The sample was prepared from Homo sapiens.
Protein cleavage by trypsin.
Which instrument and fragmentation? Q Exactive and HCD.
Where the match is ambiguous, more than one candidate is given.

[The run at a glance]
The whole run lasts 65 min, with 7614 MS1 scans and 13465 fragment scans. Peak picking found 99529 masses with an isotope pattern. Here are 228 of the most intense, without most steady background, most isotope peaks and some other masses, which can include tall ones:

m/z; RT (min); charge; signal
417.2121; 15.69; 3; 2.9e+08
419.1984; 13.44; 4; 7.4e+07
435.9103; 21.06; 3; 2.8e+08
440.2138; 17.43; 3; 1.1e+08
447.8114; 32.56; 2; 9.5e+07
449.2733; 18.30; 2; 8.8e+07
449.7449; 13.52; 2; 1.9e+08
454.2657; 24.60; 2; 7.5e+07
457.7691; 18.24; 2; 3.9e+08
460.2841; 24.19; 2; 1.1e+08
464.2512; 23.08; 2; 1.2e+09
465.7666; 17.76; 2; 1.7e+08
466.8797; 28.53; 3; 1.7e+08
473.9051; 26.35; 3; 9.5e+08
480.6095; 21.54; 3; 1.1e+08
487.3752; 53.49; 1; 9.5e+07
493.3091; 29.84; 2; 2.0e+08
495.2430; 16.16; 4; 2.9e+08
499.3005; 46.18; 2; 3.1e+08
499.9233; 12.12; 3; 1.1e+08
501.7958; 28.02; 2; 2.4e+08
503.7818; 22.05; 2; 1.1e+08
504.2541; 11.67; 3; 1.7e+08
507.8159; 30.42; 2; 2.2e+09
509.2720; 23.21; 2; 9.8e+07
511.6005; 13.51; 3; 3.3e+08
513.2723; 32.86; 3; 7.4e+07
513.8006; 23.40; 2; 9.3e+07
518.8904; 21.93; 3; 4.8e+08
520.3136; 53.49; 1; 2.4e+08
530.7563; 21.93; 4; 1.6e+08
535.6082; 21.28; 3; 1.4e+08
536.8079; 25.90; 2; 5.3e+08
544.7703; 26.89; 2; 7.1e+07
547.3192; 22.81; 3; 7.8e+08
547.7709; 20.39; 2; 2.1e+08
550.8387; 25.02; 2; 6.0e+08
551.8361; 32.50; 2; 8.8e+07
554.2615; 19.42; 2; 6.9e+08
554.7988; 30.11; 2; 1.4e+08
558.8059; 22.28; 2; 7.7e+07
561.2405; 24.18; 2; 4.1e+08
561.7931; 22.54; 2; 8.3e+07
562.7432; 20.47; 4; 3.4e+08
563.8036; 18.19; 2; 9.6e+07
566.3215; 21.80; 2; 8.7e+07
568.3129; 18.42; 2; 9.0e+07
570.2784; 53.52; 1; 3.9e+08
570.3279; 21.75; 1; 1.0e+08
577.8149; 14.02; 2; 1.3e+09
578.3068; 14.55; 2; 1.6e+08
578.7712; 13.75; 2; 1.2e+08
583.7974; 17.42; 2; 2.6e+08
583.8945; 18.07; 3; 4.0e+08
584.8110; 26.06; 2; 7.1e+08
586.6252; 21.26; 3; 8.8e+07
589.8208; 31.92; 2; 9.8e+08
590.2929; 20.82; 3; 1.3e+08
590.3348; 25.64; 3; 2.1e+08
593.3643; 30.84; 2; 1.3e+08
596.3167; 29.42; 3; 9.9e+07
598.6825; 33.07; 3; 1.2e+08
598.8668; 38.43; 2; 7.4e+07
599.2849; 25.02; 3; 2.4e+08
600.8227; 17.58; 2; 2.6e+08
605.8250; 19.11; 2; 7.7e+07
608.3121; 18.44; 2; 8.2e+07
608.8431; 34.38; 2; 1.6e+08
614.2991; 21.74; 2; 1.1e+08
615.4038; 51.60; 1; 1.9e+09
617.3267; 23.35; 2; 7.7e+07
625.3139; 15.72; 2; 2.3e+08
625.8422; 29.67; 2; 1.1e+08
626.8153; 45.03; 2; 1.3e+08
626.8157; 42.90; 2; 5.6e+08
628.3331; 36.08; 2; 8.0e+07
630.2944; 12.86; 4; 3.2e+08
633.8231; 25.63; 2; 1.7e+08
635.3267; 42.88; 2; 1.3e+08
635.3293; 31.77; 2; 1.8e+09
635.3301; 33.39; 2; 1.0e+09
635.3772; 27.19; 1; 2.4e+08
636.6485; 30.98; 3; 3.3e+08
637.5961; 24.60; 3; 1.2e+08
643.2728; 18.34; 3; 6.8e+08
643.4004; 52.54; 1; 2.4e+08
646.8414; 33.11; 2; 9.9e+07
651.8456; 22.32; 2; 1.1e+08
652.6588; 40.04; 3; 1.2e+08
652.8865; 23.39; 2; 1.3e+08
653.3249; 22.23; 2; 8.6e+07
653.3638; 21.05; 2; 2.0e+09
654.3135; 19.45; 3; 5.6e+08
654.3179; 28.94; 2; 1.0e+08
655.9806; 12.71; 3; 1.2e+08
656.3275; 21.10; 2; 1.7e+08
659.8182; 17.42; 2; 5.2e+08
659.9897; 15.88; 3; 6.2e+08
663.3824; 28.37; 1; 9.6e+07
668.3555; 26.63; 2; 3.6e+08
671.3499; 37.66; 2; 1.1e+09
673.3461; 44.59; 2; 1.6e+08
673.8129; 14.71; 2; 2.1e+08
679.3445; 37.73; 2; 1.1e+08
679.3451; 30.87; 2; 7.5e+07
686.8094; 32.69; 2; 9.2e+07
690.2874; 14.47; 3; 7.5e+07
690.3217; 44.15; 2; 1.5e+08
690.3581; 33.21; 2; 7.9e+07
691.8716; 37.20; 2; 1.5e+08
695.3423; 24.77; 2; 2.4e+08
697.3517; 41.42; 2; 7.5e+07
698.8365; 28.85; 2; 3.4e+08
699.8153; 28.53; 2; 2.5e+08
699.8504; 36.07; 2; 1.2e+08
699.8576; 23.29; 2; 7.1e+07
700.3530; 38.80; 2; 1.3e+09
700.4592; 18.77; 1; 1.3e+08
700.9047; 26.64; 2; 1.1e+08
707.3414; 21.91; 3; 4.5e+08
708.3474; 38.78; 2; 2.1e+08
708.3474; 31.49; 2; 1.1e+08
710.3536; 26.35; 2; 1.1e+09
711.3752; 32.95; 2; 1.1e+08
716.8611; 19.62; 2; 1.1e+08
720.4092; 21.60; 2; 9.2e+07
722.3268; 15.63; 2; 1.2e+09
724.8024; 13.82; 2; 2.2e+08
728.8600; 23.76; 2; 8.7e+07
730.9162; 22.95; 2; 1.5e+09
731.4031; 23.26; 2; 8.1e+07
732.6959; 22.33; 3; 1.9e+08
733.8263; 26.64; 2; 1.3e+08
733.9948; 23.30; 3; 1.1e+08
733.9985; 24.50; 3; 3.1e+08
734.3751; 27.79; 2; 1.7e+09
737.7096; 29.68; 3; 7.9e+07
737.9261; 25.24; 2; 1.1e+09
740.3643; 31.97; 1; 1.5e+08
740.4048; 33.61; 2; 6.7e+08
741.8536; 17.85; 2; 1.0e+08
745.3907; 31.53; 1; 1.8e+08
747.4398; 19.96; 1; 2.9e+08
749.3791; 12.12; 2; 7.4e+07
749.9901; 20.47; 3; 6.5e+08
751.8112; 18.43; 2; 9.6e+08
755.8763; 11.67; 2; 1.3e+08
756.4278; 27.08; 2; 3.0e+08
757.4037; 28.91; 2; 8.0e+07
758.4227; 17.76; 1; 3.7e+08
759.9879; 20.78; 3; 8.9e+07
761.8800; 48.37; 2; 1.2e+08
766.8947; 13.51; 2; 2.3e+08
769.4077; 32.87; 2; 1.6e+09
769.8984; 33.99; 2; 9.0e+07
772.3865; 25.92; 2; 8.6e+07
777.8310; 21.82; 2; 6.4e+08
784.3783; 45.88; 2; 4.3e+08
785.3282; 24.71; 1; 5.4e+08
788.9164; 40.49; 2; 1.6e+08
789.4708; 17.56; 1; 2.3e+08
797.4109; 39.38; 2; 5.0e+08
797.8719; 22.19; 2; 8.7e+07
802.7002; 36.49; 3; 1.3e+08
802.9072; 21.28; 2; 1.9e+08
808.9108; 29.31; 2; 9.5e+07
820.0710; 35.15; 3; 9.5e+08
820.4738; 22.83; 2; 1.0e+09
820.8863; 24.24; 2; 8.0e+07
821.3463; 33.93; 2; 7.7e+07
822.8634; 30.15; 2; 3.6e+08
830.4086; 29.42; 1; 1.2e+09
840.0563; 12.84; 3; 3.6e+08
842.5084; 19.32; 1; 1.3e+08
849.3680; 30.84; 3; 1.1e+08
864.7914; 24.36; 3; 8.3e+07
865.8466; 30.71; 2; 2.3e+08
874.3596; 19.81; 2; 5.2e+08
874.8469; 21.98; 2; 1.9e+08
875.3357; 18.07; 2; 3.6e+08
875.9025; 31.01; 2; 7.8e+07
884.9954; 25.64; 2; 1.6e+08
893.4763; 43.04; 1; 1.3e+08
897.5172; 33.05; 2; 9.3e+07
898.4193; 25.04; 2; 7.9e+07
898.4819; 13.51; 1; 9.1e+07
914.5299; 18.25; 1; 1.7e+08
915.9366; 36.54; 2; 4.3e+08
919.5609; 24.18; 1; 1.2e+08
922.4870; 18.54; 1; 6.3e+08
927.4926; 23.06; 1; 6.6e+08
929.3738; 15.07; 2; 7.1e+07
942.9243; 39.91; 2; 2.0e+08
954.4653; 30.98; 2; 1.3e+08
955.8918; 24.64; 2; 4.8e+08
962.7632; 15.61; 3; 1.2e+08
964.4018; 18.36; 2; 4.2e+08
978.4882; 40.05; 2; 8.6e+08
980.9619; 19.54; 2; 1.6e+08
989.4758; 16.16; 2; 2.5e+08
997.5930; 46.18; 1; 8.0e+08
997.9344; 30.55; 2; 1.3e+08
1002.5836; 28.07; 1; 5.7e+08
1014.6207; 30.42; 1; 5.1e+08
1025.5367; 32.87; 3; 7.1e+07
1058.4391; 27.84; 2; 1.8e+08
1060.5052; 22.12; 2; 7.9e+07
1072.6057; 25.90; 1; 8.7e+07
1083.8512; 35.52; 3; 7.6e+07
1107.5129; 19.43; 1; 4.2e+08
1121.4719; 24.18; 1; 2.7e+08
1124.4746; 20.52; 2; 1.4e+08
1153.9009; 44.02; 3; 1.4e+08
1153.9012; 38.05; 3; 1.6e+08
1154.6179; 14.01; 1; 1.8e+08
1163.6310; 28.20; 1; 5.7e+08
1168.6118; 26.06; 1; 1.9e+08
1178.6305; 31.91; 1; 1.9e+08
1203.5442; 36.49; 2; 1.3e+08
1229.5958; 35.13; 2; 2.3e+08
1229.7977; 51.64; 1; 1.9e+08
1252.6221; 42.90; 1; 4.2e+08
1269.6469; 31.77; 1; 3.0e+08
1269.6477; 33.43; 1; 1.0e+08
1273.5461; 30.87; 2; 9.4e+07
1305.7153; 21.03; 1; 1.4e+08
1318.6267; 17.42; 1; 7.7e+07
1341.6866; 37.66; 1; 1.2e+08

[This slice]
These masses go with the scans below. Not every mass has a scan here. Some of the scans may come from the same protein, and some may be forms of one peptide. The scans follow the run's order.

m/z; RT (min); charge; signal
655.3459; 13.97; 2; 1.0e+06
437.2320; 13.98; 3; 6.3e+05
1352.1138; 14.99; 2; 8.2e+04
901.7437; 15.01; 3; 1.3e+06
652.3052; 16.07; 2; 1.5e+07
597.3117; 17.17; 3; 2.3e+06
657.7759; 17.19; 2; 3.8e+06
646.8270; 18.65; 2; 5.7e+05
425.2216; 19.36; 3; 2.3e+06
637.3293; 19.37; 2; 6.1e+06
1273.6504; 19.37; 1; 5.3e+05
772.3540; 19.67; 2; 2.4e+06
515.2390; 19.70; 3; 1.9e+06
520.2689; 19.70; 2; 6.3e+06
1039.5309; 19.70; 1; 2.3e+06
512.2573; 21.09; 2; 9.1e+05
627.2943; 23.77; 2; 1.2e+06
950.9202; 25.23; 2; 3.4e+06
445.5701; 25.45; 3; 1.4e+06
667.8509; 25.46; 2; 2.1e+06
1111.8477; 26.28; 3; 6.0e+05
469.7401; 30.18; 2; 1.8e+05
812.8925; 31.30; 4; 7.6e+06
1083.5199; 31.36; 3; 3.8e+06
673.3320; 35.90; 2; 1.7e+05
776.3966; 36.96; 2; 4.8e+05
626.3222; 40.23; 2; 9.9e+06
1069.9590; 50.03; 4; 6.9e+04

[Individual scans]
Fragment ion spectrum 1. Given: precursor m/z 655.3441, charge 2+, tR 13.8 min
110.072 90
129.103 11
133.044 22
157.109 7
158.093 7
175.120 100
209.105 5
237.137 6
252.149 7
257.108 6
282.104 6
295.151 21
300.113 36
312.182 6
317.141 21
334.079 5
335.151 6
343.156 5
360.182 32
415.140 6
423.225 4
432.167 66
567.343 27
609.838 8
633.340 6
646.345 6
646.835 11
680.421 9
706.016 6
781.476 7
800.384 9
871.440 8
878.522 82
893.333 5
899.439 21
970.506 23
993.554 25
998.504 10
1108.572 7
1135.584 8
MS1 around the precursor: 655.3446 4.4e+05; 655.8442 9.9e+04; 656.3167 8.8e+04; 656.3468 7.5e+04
First choice: C[Carbamidomethyl]RDPTLGVVHR - near certain, 99%
Source protein: SPARC-related modular calcium-binding protein 1 (SMOC1, Q9H4F8)
Ion assignments: {"175.120": "y1", "110.072": "Imm-H", "878.522": "y8", "432.167": "b3", "300.113": "b2-NH3", "567.343": "y5", "993.554": "y9", "133.044": "a1", "295.151": "y2-NH3", "317.141": "b2", "899.439": "b8", "646.835": "precursor-NH3++", "998.504": "b9", "680.421": "y6", "800.384": "b7", "1135.584": "b10", "157.109": "y1-H2O", "158.093": "y1-NH3", "781.476": "y7", "312.182": "y2", "415.140": "b3-NH3", "237.137": "internal VH", "646.345": "precursor-H2O++"}

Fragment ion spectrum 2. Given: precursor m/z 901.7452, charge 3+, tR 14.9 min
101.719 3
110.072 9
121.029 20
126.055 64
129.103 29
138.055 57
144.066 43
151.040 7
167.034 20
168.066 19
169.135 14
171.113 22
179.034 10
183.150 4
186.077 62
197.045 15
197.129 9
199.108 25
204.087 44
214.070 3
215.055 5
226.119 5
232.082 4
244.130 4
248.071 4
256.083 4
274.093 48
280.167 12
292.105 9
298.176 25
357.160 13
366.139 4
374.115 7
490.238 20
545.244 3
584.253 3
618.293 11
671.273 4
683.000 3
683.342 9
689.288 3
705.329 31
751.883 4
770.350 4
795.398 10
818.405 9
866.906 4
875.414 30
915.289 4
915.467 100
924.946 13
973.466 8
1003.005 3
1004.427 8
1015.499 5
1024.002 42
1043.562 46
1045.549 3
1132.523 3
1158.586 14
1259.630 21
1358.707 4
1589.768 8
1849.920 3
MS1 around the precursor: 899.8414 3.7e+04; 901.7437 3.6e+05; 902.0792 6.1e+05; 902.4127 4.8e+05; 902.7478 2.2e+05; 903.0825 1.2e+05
First choice: TPVC[Carbamidomethyl]SGSVTDKPLSQGNSGR and O-linked sugar of composition HexNAc1Hex1NeuAc1 (+656.228 Da), position not fixed by the fragments - very likely, 90%
Source protein: SPARC-related modular calcium-binding protein 1 (SMOC1, Q9H4F8)
Ion assignments: {"915.467": "y9", "186.077": "ox HexNAc-H2O", "138.055": "ox HexNAc fragment", "274.093": "ox NeuAc-H2O", "1043.562": "y10", "204.087": "ox HexNAc", "144.066": "ox HexNAc fragment", "1024.002": "Y0++", "705.329": "y7", "875.414": "y17++", "298.176": "b3", "199.108": "b2", "171.113": "a2", "1259.630": "y12", "490.238": "y5", "168.066": "ox HexNAc-2H2O", "169.135": "internal PV-CO", "1158.586": "y11", "924.946": "y18++", "357.160": "internal PVC[Carbamidomethyl]", "280.167": "b3-H2O", "618.293": "y6", "795.398": "y16++", "292.105": "ox NeuAc", "818.405": "y8", "197.129": "internal PV", "973.466": "y19++", "1589.768": "y16", "1004.427": "b10", "244.130": "internal DK", "366.139": "ox HexHexNAc", "770.350": "b8-H2O", "751.883": "y15++", "671.273": "b7-H2O", "248.071": "internal C[Carbamidomethyl]S", "866.906": "y17-NH3++", "1358.707": "y13", "584.253": "b6-H2O", "545.244": "b5", "689.288": "b7", "683.000": "Y0+++", "1132.523": "b11"}

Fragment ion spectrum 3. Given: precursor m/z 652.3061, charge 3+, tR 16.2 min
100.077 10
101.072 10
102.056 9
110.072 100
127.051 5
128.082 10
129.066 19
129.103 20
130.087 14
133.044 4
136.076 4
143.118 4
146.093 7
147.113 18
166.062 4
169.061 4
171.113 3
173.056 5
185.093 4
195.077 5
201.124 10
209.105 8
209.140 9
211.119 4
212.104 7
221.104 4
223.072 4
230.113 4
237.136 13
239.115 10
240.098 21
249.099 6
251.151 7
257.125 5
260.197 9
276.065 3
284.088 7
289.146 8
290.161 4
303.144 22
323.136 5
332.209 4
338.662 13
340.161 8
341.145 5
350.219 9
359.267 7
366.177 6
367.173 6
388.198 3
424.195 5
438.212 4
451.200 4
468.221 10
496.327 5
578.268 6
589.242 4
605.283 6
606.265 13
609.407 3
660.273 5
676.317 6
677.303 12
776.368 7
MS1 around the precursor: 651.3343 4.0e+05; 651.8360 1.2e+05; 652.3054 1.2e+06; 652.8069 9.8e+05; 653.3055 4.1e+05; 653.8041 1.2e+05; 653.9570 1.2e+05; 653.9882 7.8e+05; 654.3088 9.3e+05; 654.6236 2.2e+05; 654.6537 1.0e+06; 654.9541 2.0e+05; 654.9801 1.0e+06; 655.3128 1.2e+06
First choice: unknown

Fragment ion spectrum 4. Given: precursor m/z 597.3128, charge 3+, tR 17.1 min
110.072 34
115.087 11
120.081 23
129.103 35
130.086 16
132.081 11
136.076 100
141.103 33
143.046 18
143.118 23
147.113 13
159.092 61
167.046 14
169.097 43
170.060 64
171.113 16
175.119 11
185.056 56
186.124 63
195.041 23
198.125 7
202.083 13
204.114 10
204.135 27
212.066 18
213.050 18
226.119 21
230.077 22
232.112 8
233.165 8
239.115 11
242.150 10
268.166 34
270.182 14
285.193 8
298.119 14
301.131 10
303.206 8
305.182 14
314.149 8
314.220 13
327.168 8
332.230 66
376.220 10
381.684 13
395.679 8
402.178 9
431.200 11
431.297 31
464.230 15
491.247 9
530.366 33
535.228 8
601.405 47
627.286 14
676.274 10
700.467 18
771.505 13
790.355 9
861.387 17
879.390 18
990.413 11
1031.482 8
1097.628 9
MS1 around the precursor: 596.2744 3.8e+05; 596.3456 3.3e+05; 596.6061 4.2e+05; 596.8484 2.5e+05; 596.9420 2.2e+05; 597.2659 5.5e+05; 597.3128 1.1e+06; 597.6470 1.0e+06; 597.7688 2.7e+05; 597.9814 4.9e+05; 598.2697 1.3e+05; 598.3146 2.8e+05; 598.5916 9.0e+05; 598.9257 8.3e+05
First choice: DNPQTHYYAVAVVK[Carbamidomethyl]K - likely, 75%
Ion assignments: {"136.076": "Imm-Y", "332.230": "y2", "601.405": "y5", "129.103": "y1-H2O", "110.072": "Imm-H", "530.366": "y4", "431.297": "y3", "230.077": "b2", "700.467": "y6", "212.066": "b2-H2O", "213.050": "b2-NH3", "130.086": "y1-NH3", "627.286": "internal PQTHY", "270.182": "internal VAV", "147.113": "y1", "771.505": "y7", "202.083": "a2", "314.220": "y2-H2O", "676.274": "b6-NH3", "242.150": "internal AVA", "402.178": "internal THY", "790.355": "internal PQTHYY", "1097.628": "y9", "535.228": "internal HYYA", "327.168": "internal PQT"}

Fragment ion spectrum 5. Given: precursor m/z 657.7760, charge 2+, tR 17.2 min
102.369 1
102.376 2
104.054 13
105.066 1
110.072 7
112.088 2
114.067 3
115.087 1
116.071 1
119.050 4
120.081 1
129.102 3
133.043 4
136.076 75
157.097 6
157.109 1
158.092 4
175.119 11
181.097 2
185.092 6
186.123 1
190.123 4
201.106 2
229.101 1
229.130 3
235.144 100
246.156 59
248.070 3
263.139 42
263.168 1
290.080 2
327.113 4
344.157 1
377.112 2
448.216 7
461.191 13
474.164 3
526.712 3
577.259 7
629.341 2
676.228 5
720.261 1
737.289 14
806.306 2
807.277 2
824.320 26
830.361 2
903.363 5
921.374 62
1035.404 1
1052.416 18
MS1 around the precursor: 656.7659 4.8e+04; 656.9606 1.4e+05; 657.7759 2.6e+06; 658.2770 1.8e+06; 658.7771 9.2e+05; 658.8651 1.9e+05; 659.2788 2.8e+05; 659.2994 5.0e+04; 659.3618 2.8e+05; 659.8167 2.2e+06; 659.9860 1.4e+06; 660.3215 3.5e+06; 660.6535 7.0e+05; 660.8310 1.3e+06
First choice: YVMPSC[Carbamidomethyl]ESDAR - near certain, 99%
Source protein: SPARC-related modular calcium-binding protein 1 (SMOC1, Q9H4F8)
Ion assignments: {"235.144": "a2", "136.076": "Imm-Y", "921.374": "y8", "246.156": "y2", "263.139": "b2", "824.320": "y7", "1052.416": "y9", "737.289": "y6", "461.191": "y8++", "104.054": "Imm-M", "175.119": "y1", "577.259": "y5", "448.216": "y4", "157.097": "internal PS-CO", "185.092": "internal PS", "903.363": "y8-H2O", "676.228": "internal PSC[Carbamidomethyl]ESD", "158.092": "y1-NH3", "133.043": "Imm-C(cam)", "229.130": "y2-NH3", "474.164": "internal PSC[Carbamidomethyl]E", "248.070": "internal SC[Carbamidomethyl]", "526.712": "y9++", "112.088": "Imm-R-NH3", "201.106": "internal MP-CO", "290.080": "internal C[Carbamidomethyl]E", "806.306": "y7-H2O", "377.112": "internal SC[Carbamidomethyl]E", "157.109": "y1-H2O", "720.261": "y6-NH3", "229.101": "internal MP", "344.157": "y3-NH3"}

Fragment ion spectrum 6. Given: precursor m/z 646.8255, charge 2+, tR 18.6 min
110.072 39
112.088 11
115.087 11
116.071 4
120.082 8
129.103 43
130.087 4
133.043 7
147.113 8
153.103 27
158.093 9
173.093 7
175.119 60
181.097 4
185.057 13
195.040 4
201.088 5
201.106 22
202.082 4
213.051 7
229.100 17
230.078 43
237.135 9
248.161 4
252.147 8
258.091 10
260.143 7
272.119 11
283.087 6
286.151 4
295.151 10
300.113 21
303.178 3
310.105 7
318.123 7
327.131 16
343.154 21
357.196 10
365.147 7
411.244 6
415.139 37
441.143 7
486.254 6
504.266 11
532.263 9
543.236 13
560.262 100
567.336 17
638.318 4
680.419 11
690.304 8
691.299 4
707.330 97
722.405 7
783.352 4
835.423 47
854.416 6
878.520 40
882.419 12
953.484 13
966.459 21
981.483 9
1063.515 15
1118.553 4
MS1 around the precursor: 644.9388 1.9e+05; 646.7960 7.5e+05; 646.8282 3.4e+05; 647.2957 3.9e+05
First choice: C[Pyro-carbamidomethyl]RDPTLGVVHR - toss-up, 40%
Source protein: SPARC-related modular calcium-binding protein 1 (SMOC1, Q9H4F8), if the peptide is right
Ion assignments: {"175.119": "y1", "878.520": "y8", "110.072": "Imm-H", "415.139": "b3", "300.113": "b2", "567.336": "y5", "953.484": "a9", "882.419": "b8", "272.119": "a2", "680.419": "y6", "112.088": "Imm-R-NH3", "295.151": "y2-NH3", "981.483": "b9", "158.093": "y1-NH3", "854.416": "a8", "411.244": "y3", "283.087": "b2-NH3", "783.352": "b7", "638.318": "precursor-NH3++"}

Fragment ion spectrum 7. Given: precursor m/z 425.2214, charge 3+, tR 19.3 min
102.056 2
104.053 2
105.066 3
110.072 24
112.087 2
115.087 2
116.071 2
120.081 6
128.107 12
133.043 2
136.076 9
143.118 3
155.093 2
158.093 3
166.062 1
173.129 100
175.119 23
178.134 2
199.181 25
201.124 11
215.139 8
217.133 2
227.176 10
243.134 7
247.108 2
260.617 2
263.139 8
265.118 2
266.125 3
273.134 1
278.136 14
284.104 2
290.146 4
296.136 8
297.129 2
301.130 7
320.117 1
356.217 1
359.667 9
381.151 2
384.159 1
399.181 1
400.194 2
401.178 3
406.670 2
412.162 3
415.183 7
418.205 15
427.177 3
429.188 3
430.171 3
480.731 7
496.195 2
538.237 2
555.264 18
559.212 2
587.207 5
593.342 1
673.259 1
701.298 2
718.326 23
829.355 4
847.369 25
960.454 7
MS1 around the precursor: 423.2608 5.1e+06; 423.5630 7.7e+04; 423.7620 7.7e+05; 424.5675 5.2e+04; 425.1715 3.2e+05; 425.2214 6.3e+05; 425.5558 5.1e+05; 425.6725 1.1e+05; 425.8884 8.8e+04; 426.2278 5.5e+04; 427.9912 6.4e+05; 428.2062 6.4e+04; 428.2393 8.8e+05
First choice: SIILEYHQDR - near certain, 99%
Source protein: Mucin-5AC (MUC5AC, P98088)
Ion assignments: {"173.129": "a2", "199.181": "internal II-CO", "847.369": "y6", "110.072": "Imm-H", "718.326": "y5", "175.119": "y1", "555.264": "y4", "418.205": "y3", "278.136": "y4++", "201.124": "b2", "227.176": "internal II", "359.667": "y5++", "136.076": "Imm-Y", "215.139": "internal LE-CO", "960.454": "y7", "415.183": "y6-H2O++", "480.731": "y7++", "243.134": "internal LE", "301.130": "internal YH", "290.146": "y2", "829.355": "y6-H2O", "266.125": "internal HQ", "412.162": "internal EYH-H2O", "158.093": "y1-NH3", "430.171": "internal EYH", "401.178": "y3-NH3", "429.188": "internal YHQ", "112.087": "Imm-R-NH3", "102.056": "Imm-E", "538.237": "y4-NH3", "400.194": "y3-H2O", "701.298": "y5-NH3", "381.151": "internal HQD", "356.217": "internal ILE", "273.134": "internal YH-CO"}

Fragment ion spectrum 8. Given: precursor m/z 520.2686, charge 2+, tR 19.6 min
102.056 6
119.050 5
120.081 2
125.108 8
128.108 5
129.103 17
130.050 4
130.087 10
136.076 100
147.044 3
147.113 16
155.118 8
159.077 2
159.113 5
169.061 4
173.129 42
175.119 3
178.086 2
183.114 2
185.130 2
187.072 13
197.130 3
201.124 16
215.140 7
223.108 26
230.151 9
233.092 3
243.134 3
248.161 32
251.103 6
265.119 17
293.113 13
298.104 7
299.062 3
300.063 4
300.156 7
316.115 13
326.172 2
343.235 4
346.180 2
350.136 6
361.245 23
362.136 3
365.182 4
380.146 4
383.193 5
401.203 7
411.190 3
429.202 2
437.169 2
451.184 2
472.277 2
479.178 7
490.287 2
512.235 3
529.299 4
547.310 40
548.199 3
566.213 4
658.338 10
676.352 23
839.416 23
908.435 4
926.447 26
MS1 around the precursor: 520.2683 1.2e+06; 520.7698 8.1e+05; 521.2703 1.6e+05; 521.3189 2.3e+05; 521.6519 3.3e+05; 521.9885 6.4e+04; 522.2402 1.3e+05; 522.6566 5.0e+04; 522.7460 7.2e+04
First choice: LSYEGELTK - near certain, 99%
Ion assignments: {"136.076": "Imm-Y", "173.129": "a2", "547.310": "y5", "248.161": "y2", "926.447": "y8", "223.108": "internal SY-CO", "676.352": "y6", "839.416": "y7", "361.245": "y3", "129.103": "y1-H2O", "265.119": "internal YE-CO", "147.113": "y1", "201.124": "b2", "316.115": "internal EGE", "187.072": "internal EG", "293.113": "internal YE", "130.087": "y1-NH3", "658.338": "y6-H2O", "230.151": "y2-H2O", "300.156": "internal GEL", "479.178": "internal YEGE", "401.203": "internal GELT", "298.104": "internal EGE-H2O", "215.140": "internal LT", "102.056": "Imm-E", "350.136": "internal YEG", "251.103": "internal SY", "169.061": "internal EG-H2O", "908.435": "y8-H2O", "529.299": "y5-H2O", "380.146": "internal SYE", "343.235": "y3-H2O", "233.092": "internal SY-H2O", "362.136": "internal SYE-H2O", "243.134": "internal EL", "197.130": "internal LT-H2O", "429.202": "internal EGEL", "183.114": "b2-H2O", "490.287": "y4", "159.077": "internal EG-CO", "472.277": "y4-H2O", "437.169": "internal SYEG", "346.180": "b3-H2O"}

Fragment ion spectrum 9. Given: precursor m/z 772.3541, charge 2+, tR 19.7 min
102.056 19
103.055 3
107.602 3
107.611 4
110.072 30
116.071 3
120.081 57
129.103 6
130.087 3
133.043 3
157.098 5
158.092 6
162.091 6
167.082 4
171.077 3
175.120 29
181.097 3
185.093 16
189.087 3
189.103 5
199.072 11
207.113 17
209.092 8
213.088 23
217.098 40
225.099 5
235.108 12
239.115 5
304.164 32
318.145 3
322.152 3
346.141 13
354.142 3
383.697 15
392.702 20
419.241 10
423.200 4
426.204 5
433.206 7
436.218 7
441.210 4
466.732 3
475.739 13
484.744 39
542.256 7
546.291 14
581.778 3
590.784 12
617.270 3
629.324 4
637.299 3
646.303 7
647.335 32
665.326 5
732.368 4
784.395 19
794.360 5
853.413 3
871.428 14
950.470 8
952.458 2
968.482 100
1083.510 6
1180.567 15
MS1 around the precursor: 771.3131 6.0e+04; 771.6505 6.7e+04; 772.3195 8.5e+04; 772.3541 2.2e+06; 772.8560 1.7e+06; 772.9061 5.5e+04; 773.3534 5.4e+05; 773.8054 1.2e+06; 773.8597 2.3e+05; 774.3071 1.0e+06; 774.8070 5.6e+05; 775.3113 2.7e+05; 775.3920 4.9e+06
First choice: FSEPDPSHTLEER - near certain, 99%
Source protein: SPARC-related modular calcium-binding protein 1 (SMOC1, Q9H4F8)
Ion assignments: {"968.482": "y8", "120.081": "Imm-F", "217.098": "b2-H2O", "484.744": "y8++", "647.335": "y5", "304.164": "y2", "110.072": "Imm-H", "175.120": "y1", "213.088": "internal PD", "392.702": "y6++", "102.056": "Imm-E", "784.395": "y6", "207.113": "a2", "185.093": "internal PS", "383.697": "y6-H2O++", "1180.567": "y10", "871.428": "y7", "546.291": "y4", "475.739": "y8-H2O++", "346.141": "b3-H2O", "235.108": "b2", "590.784": "y10++", "950.470": "y8-H2O", "433.206": "y3", "436.218": "y7++", "646.303": "y11-H2O++", "542.256": "y9++", "1083.510": "y9", "158.092": "y1-NH3", "239.115": "internal HT", "225.099": "internal SH", "665.326": "internal PSHTLE", "157.098": "internal PS-CO", "423.200": "internal PSHT", "629.324": "y5-H2O", "167.082": "internal PS-H2O", "322.152": "internal PSH", "853.413": "y7-H2O", "581.778": "y10-H2O++"}

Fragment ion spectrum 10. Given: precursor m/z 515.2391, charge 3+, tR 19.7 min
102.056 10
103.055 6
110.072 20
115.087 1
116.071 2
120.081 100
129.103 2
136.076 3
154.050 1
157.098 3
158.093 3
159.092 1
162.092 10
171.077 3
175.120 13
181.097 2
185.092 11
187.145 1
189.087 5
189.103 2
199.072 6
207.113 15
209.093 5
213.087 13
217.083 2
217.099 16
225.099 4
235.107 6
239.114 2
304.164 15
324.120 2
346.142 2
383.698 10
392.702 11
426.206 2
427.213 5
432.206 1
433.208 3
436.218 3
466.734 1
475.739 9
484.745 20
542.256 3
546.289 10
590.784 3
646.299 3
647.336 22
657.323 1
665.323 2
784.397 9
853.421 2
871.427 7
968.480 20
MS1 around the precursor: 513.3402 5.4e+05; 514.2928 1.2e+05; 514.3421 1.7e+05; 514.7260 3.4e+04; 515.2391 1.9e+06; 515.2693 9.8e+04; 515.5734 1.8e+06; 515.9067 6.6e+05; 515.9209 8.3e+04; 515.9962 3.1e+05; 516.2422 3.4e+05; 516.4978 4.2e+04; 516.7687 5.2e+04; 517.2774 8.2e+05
The same neutral mass as scan 9, in a different charge state and at about the same time. Shared peaks include that scan's y6, y6++, y7, y7++, y8, y8++, y9++ and y10++.
First choice: FSEPDPSHTLEER - near certain, 99%
Source protein: SPARC-related modular calcium-binding protein 1 (SMOC1, Q9H4F8)
Ion assignments: {"120.081": "Imm-F", "647.336": "y5", "110.072": "Imm-H", "968.480": "y8", "484.745": "y8++", "217.099": "b2-H2O", "304.164": "y2", "207.113": "a2", "213.087": "internal PD", "175.120": "y1", "392.702": "y6++", "185.092": "internal PS", "383.698": "y6-H2O++", "102.056": "Imm-E", "546.289": "y4", "784.397": "y6", "475.739": "y8-H2O++", "871.427": "y7", "199.072": "internal SE-H2O", "235.107": "b2", "427.213": "y7-H2O++", "189.087": "internal SE-CO", "225.099": "internal SH", "158.093": "y1-NH3", "157.098": "internal PS-CO", "433.208": "y3", "590.784": "y10++", "646.299": "y11-H2O++", "436.218": "y7++", "542.256": "y9++", "665.323": "internal PSHTLE", "346.142": "b3-H2O", "853.421": "y7-H2O", "217.083": "internal SE", "239.114": "internal HT"}

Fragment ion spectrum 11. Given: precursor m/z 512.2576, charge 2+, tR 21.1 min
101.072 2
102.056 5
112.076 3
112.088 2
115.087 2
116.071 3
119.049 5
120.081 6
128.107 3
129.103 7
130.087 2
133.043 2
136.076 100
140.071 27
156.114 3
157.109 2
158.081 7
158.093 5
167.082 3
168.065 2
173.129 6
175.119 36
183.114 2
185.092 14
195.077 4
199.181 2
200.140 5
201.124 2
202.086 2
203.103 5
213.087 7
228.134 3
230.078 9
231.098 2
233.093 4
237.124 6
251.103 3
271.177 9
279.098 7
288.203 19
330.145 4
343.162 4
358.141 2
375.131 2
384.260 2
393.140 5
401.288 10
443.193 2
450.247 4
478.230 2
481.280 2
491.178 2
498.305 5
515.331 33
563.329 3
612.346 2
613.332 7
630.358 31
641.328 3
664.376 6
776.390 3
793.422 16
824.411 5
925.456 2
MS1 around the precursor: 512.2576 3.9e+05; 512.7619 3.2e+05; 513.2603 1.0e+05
First choice: ETYN[Deamidated]NIIR - near certain, 99%
Source protein: Mucin-5AC (MUC5AC, P98088)
Ion assignments: {"136.076": "Imm-Y", "175.119": "y1", "515.331": "y4", "630.358": "y5", "288.203": "y2", "793.422": "y6", "401.288": "y3", "230.078": "internal N[Deamidated]N", "271.177": "y2-NH3", "613.332": "y5-NH3", "279.098": "internal YN[Deamidated]", "213.087": "b2-H2O", "203.103": "a2", "200.140": "internal NI-CO", "102.056": "a1", "498.305": "y4-NH3", "393.140": "internal YN[Deamidated]N", "158.093": "y1-NH3", "343.162": "internal N[Deamidated]NI", "228.134": "internal NI", "776.390": "y6-NH3", "251.103": "internal YN[Deamidated]-CO", "112.088": "Imm-R-NH3", "231.098": "b2", "491.178": "b4-H2O", "384.260": "y3-NH3", "157.109": "y1-H2O"}

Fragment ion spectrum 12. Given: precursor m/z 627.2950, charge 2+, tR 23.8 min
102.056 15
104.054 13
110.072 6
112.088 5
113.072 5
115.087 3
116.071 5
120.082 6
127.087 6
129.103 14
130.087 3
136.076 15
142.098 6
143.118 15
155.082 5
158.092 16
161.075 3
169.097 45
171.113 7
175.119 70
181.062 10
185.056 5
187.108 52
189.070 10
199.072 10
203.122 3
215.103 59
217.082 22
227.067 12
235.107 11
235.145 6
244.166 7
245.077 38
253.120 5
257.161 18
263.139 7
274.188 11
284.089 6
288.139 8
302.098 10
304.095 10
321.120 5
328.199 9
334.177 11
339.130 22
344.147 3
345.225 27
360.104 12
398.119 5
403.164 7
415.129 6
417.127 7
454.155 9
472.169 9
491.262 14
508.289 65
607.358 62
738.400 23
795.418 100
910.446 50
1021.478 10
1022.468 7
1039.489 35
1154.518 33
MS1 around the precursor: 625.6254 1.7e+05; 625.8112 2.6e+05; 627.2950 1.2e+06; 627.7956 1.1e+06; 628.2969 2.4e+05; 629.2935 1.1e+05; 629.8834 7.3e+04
First choice: VDEDGMVYAVR - near certain, 99%
Source protein: Cadherin-2 (CDH2, P19022)
Ion assignments: {"795.418": "y7", "175.119": "y1", "508.289": "y4", "607.358": "y5", "215.103": "b2", "187.108": "a2", "910.446": "y8", "245.077": "internal DE", "1039.489": "y9", "1154.518": "y10", "345.225": "y3", "738.400": "y6", "217.082": "internal DE-CO", "257.161": "y2-NH3", "158.092": "y1-NH3", "143.118": "internal AV-CO", "102.056": "Imm-E", "136.076": "Imm-Y", "491.262": "y4-NH3", "104.054": "Imm-M", "360.104": "internal DED", "227.067": "internal DE-H2O", "334.177": "internal VYA", "274.188": "y2", "235.107": "internal YA", "304.095": "internal DGM", "1021.478": "y9-H2O", "302.098": "internal EDG", "189.070": "internal GM", "328.199": "y3-NH3", "288.139": "internal GMV", "417.127": "internal DEDG", "1022.468": "y9-NH3", "263.139": "internal VY", "403.164": "internal DGMV", "171.113": "internal AV", "235.145": "internal VY-CO", "284.089": "internal EDG-H2O", "112.088": "Imm-R-NH3", "344.147": "b3", "161.075": "internal GM-CO"}

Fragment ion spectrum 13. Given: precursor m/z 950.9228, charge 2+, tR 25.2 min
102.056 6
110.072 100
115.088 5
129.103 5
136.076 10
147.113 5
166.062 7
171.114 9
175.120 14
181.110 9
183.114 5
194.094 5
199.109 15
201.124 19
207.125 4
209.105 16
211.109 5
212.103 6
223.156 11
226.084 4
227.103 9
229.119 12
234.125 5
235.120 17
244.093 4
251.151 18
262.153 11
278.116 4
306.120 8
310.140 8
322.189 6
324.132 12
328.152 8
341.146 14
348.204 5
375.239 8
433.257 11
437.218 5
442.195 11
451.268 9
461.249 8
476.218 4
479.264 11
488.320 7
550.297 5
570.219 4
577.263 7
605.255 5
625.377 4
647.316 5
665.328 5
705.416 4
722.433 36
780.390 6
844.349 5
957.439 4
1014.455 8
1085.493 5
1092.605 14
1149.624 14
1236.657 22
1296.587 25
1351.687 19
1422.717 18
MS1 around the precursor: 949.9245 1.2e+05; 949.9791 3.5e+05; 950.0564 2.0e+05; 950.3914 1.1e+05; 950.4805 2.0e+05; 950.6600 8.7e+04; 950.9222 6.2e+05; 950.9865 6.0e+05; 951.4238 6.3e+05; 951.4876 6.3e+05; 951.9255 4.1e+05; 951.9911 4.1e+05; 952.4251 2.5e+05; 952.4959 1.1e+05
First choice: TPENYPNAGLTMNYC[Carbamidomethyl]R - near certain, 99%
Ion assignments: {"1296.587": "y11", "199.109": "b2", "175.120": "y1", "442.195": "b4", "136.076": "Imm-Y", "171.114": "a2", "1014.455": "y8", "328.152": "b3", "310.140": "b3-H2O", "577.263": "a5", "102.056": "Imm-E", "844.349": "y6", "1085.493": "y9", "605.255": "b5", "957.439": "y7"}
Likely also present: EVLHADSGPC[Carbamidomethyl]LPHLLSR [z=2] - b2 229.119, y2 262.153, y3 375.239, b4 479.264, y4 488.320, y5 625.377, b6 665.328, y6 722.433, y9 1092.605, y10 1149.624, y11 1236.657, y12 1351.687, y13 1422.717

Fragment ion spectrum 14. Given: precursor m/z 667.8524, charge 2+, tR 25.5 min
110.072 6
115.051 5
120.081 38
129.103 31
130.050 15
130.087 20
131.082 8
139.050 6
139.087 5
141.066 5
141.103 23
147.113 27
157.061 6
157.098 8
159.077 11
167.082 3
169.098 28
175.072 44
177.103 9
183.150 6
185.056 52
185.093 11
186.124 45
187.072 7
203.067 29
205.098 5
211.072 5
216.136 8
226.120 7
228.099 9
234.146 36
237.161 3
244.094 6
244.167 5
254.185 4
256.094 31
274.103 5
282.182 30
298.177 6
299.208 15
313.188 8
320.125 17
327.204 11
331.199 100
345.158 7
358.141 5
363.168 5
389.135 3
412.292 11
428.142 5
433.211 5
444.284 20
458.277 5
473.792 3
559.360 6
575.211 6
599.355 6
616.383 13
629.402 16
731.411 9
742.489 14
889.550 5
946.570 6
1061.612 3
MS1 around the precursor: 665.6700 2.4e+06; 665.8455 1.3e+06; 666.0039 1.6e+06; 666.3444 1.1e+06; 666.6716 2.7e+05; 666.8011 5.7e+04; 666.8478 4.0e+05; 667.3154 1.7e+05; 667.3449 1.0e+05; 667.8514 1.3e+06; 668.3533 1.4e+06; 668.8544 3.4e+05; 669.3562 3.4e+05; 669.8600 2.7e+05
First choice: DSADGFLK[Carbamidomethyl]IPSK - very likely, 90%
Ion assignments: {"331.199": "y3", "185.056": "b2-H2O", "175.072": "a2", "120.081": "Imm-F", "234.146": "y2", "256.094": "b3-H2O", "129.103": "y1-H2O", "203.067": "b2", "147.113": "y1", "130.087": "y1-NH3", "444.284": "y4", "320.125": "internal DGF", "629.402": "y5", "299.208": "internal LK[Carbamidomethyl]", "742.489": "y6", "412.292": "internal LK[Carbamidomethyl]I", "159.077": "internal SA", "185.093": "internal PS", "177.103": "internal GF-CO", "131.082": "internal SA-CO", "157.098": "internal PS-CO", "216.136": "y2-H2O", "313.188": "y3-H2O", "187.072": "internal AD", "298.177": "internal IPS", "946.570": "y8", "575.211": "b6-H2O", "244.094": "internal ADG", "559.360": "internal FLK[Carbamidomethyl]I", "205.098": "internal GF", "428.142": "b5-H2O", "433.211": "internal DGFL", "141.066": "internal SA-H2O", "274.103": "b3", "889.550": "y7", "473.792": "y8++", "1061.612": "y9", "389.135": "b4", "167.082": "internal PS-H2O"}

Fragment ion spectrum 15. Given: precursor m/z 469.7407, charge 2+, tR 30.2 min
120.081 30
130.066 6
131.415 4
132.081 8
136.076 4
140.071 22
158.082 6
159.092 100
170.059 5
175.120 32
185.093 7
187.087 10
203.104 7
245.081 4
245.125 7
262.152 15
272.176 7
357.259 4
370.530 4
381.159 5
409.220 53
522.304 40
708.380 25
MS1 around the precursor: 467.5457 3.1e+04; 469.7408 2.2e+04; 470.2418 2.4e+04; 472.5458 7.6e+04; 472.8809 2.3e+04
First choice: ETWLFSR - near certain, 99%
Source protein: Heparan-sulfate 6-O-sulfotransferase 1 (HS6ST1, O60243) (or a close relative)
Ion assignments: {"159.092": "Imm-W", "409.220": "y3", "522.304": "y4", "175.120": "y1", "120.081": "Imm-F", "708.380": "y5", "262.152": "y2", "203.104": "a2", "245.125": "y2-NH3"}

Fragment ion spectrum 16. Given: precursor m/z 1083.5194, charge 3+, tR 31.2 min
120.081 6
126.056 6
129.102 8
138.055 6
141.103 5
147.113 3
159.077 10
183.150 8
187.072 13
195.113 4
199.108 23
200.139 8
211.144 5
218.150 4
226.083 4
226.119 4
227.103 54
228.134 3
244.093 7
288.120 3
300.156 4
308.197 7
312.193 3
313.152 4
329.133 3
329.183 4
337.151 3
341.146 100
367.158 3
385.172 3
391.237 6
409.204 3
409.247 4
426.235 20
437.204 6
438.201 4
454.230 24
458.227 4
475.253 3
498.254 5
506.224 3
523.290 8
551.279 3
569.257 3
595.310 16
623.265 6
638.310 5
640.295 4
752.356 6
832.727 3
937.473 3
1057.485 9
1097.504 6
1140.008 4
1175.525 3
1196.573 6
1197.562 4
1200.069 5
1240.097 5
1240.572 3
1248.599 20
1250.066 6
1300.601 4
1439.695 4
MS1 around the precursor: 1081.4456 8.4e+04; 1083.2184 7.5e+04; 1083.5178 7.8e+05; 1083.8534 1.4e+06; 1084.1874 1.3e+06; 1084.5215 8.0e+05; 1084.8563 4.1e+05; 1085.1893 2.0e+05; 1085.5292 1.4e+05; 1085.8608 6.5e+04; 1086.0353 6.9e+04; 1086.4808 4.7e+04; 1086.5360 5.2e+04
First choice: DAIPENLPPLTADFAEDKDVC[Carbamidomethyl]K[Carbamidomethyl]NYQEAK - very likely, 90%
Ion assignments: {"341.146": "internal PEN", "454.230": "internal IPEN", "1248.599": "y21++", "595.310": "internal PPLTAD", "187.072": "b2", "159.077": "a2", "200.139": "y2-H2O", "129.102": "y1-H2O", "308.197": "internal LPP", "1196.573": "y9", "752.356": "y6", "623.265": "b6-NH3", "120.081": "Imm-F", "1097.504": "y8", "638.310": "y5", "1200.069": "y20++", "1240.097": "b22-H2O++", "498.254": "internal PLTAD", "1439.695": "y11", "640.295": "b6", "329.183": "y3-H2O", "458.227": "y4-NH3", "409.247": "internal PPLT", "300.156": "b3", "218.150": "y2", "475.253": "y4", "312.193": "internal PLT", "147.113": "y1", "551.279": "internal PENLP", "937.473": "y7", "288.120": "internal TAD"}

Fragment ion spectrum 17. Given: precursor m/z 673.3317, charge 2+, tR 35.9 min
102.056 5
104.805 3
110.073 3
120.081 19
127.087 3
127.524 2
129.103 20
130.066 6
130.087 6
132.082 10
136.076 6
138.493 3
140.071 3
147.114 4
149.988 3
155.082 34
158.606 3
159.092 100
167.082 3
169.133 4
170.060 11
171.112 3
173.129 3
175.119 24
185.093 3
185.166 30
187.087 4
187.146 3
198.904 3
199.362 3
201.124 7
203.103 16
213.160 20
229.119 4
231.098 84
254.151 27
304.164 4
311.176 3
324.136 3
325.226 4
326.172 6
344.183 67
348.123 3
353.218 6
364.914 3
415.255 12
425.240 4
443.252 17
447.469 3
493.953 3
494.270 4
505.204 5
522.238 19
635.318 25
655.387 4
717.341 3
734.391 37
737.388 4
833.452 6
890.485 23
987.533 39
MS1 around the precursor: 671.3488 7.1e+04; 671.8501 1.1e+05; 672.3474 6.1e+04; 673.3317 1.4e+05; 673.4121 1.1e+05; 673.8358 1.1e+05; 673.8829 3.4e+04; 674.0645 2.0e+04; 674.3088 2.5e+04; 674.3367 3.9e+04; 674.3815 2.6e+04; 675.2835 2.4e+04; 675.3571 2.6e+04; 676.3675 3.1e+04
First choice: GDWPGVVLSMER - near certain, 99%
Source protein: Prolyl 3-hydroxylase 1 (P3H1, Q32P28)
Ion assignments: {"159.092": "Imm-W", "987.533": "y9", "734.391": "y6", "254.151": "internal PGV", "635.318": "y5", "175.119": "y1", "890.485": "y8", "522.238": "y4", "833.452": "y7", "353.218": "internal PGVV", "102.056": "Imm-E", "505.204": "y4-NH3", "494.270": "y9++", "304.164": "y2", "348.123": "internal SME"}

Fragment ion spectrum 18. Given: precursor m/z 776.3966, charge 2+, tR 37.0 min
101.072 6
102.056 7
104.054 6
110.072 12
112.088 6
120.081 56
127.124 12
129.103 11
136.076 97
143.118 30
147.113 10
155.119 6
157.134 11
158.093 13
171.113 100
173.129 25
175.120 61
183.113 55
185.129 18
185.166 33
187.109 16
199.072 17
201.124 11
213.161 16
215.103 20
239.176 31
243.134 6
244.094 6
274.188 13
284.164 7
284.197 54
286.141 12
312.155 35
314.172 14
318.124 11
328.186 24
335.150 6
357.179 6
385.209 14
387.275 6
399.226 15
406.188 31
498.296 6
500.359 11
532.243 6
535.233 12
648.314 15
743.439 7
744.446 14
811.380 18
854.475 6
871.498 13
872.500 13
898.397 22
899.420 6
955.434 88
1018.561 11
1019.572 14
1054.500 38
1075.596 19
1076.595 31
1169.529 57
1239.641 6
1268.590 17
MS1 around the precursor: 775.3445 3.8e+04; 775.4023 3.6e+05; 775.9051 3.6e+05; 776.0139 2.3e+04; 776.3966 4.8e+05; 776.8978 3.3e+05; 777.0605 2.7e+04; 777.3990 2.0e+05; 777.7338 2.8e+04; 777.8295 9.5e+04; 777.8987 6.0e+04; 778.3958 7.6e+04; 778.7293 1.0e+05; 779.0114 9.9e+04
First choice: VALVDVGSYLEAC[Carbamidomethyl]R - near certain, 99%
Source protein: Mucin-5AC (MUC5AC, P98088)
Ion assignments: {"171.113": "b2", "136.076": "Imm-Y", "955.434": "y8", "175.120": "y1", "1169.529": "y10", "284.197": "b3", "1054.500": "y9", "185.166": "internal LV-CO", "406.188": "y3", "143.118": "a2", "328.186": "internal LVD", "215.103": "internal VD", "811.380": "y6", "185.129": "internal AL", "1268.590": "y11", "187.109": "internal VD-CO", "213.161": "internal LV", "399.226": "internal ALVD", "648.314": "y5", "314.172": "internal VDV", "158.093": "y1-NH3", "535.233": "y4", "318.124": "y2-NH3", "157.134": "internal AL-CO", "102.056": "Imm-E", "335.150": "y2", "243.134": "internal LE", "498.296": "b5", "112.088": "Imm-R-NH3"}

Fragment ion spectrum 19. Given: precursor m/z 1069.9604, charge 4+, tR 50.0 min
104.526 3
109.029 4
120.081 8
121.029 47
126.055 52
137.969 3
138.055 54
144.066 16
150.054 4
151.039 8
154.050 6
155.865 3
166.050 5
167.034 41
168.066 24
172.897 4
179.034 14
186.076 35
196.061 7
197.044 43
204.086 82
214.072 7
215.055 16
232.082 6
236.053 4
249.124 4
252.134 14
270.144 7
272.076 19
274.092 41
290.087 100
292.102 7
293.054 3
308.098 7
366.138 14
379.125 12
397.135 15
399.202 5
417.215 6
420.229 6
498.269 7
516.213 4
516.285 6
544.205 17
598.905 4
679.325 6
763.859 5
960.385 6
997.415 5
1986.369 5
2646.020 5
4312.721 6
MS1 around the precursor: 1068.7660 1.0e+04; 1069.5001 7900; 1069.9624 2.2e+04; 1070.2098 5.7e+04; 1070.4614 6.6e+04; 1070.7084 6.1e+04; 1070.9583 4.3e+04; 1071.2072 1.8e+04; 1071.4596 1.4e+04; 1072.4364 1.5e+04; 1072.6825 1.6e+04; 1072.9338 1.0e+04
First choice: no confident match

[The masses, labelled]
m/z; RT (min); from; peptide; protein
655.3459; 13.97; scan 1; C[Carbamidomethyl]RDPTLGVVHR; SMOC1
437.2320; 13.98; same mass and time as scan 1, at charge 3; C[Carbamidomethyl]RDPTLGVVHR; SMOC1
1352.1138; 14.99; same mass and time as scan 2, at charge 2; TPVC[Carbamidomethyl]SGSVTDKPLSQGNSGR and O-linked sugar of composition HexNAc1Hex1NeuAc1 (+656.228 Da), position not fixed by the fragments; SMOC1
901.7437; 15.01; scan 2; TPVC[Carbamidomethyl]SGSVTDKPLSQGNSGR and O-linked sugar of composition HexNAc1Hex1NeuAc1 (+656.228 Da), position not fixed by the fragments; SMOC1
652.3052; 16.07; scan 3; not assigned; -
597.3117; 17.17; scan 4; DNPQTHYYAVAVVK[Carbamidomethyl]K (uncertain); -
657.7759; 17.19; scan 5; YVMPSC[Carbamidomethyl]ESDAR; SMOC1
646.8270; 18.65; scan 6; C[Pyro-carbamidomethyl]RDPTLGVVHR (only a guess); SMOC1, if the peptide is right
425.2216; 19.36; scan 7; SIILEYHQDR; MUC5AC
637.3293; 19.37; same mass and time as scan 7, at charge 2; SIILEYHQDR; MUC5AC
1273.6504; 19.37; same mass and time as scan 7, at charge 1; SIILEYHQDR; MUC5AC
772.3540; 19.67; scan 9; FSEPDPSHTLEER; SMOC1
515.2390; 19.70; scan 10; FSEPDPSHTLEER; SMOC1
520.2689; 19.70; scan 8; LSYEGELTK; -
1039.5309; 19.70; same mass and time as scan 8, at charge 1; LSYEGELTK; -
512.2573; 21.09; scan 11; ETYN[Deamidated]NIIR; MUC5AC
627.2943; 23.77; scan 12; VDEDGMVYAVR; CDH2
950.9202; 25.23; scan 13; TPENYPNAGLTMNYC[Carbamidomethyl]R; -
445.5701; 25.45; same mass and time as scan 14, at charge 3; DSADGFLK[Carbamidomethyl]IPSK; -
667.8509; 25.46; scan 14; DSADGFLK[Carbamidomethyl]IPSK; -
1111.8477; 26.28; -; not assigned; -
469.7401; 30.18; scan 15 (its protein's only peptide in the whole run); ETWLFSR; HS6ST1 (or a close relative) (rests on one peptide)
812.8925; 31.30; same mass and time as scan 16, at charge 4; DAIPENLPPLTADFAEDKDVC[Carbamidomethyl]K[Carbamidomethyl]NYQEAK; -
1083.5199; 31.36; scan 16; DAIPENLPPLTADFAEDKDVC[Carbamidomethyl]K[Carbamidomethyl]NYQEAK; -
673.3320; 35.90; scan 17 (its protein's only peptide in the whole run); GDWPGVVLSMER; P3H1 (rests on one peptide)
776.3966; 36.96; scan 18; VALVDVGSYLEAC[Carbamidomethyl]R; MUC5AC
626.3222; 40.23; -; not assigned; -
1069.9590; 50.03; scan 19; not assigned; -

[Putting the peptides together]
- Scans 1, 2, 5, 9 and 10: 4 peptides of SPARC-related modular calcium-binding protein 1 (SMOC1, Q9H4F8). These scans cover residues 74-84, 155-174, 287-297 and 350-362 of its 434 residues. Scan 6 may belong here too.
- Scans 7, 11 and 18: 3 peptides of Mucin-5AC (MUC5AC, P98088). These scans cover residues 279-292, 1768-1775 and 4978-4987 of its 5654 residues.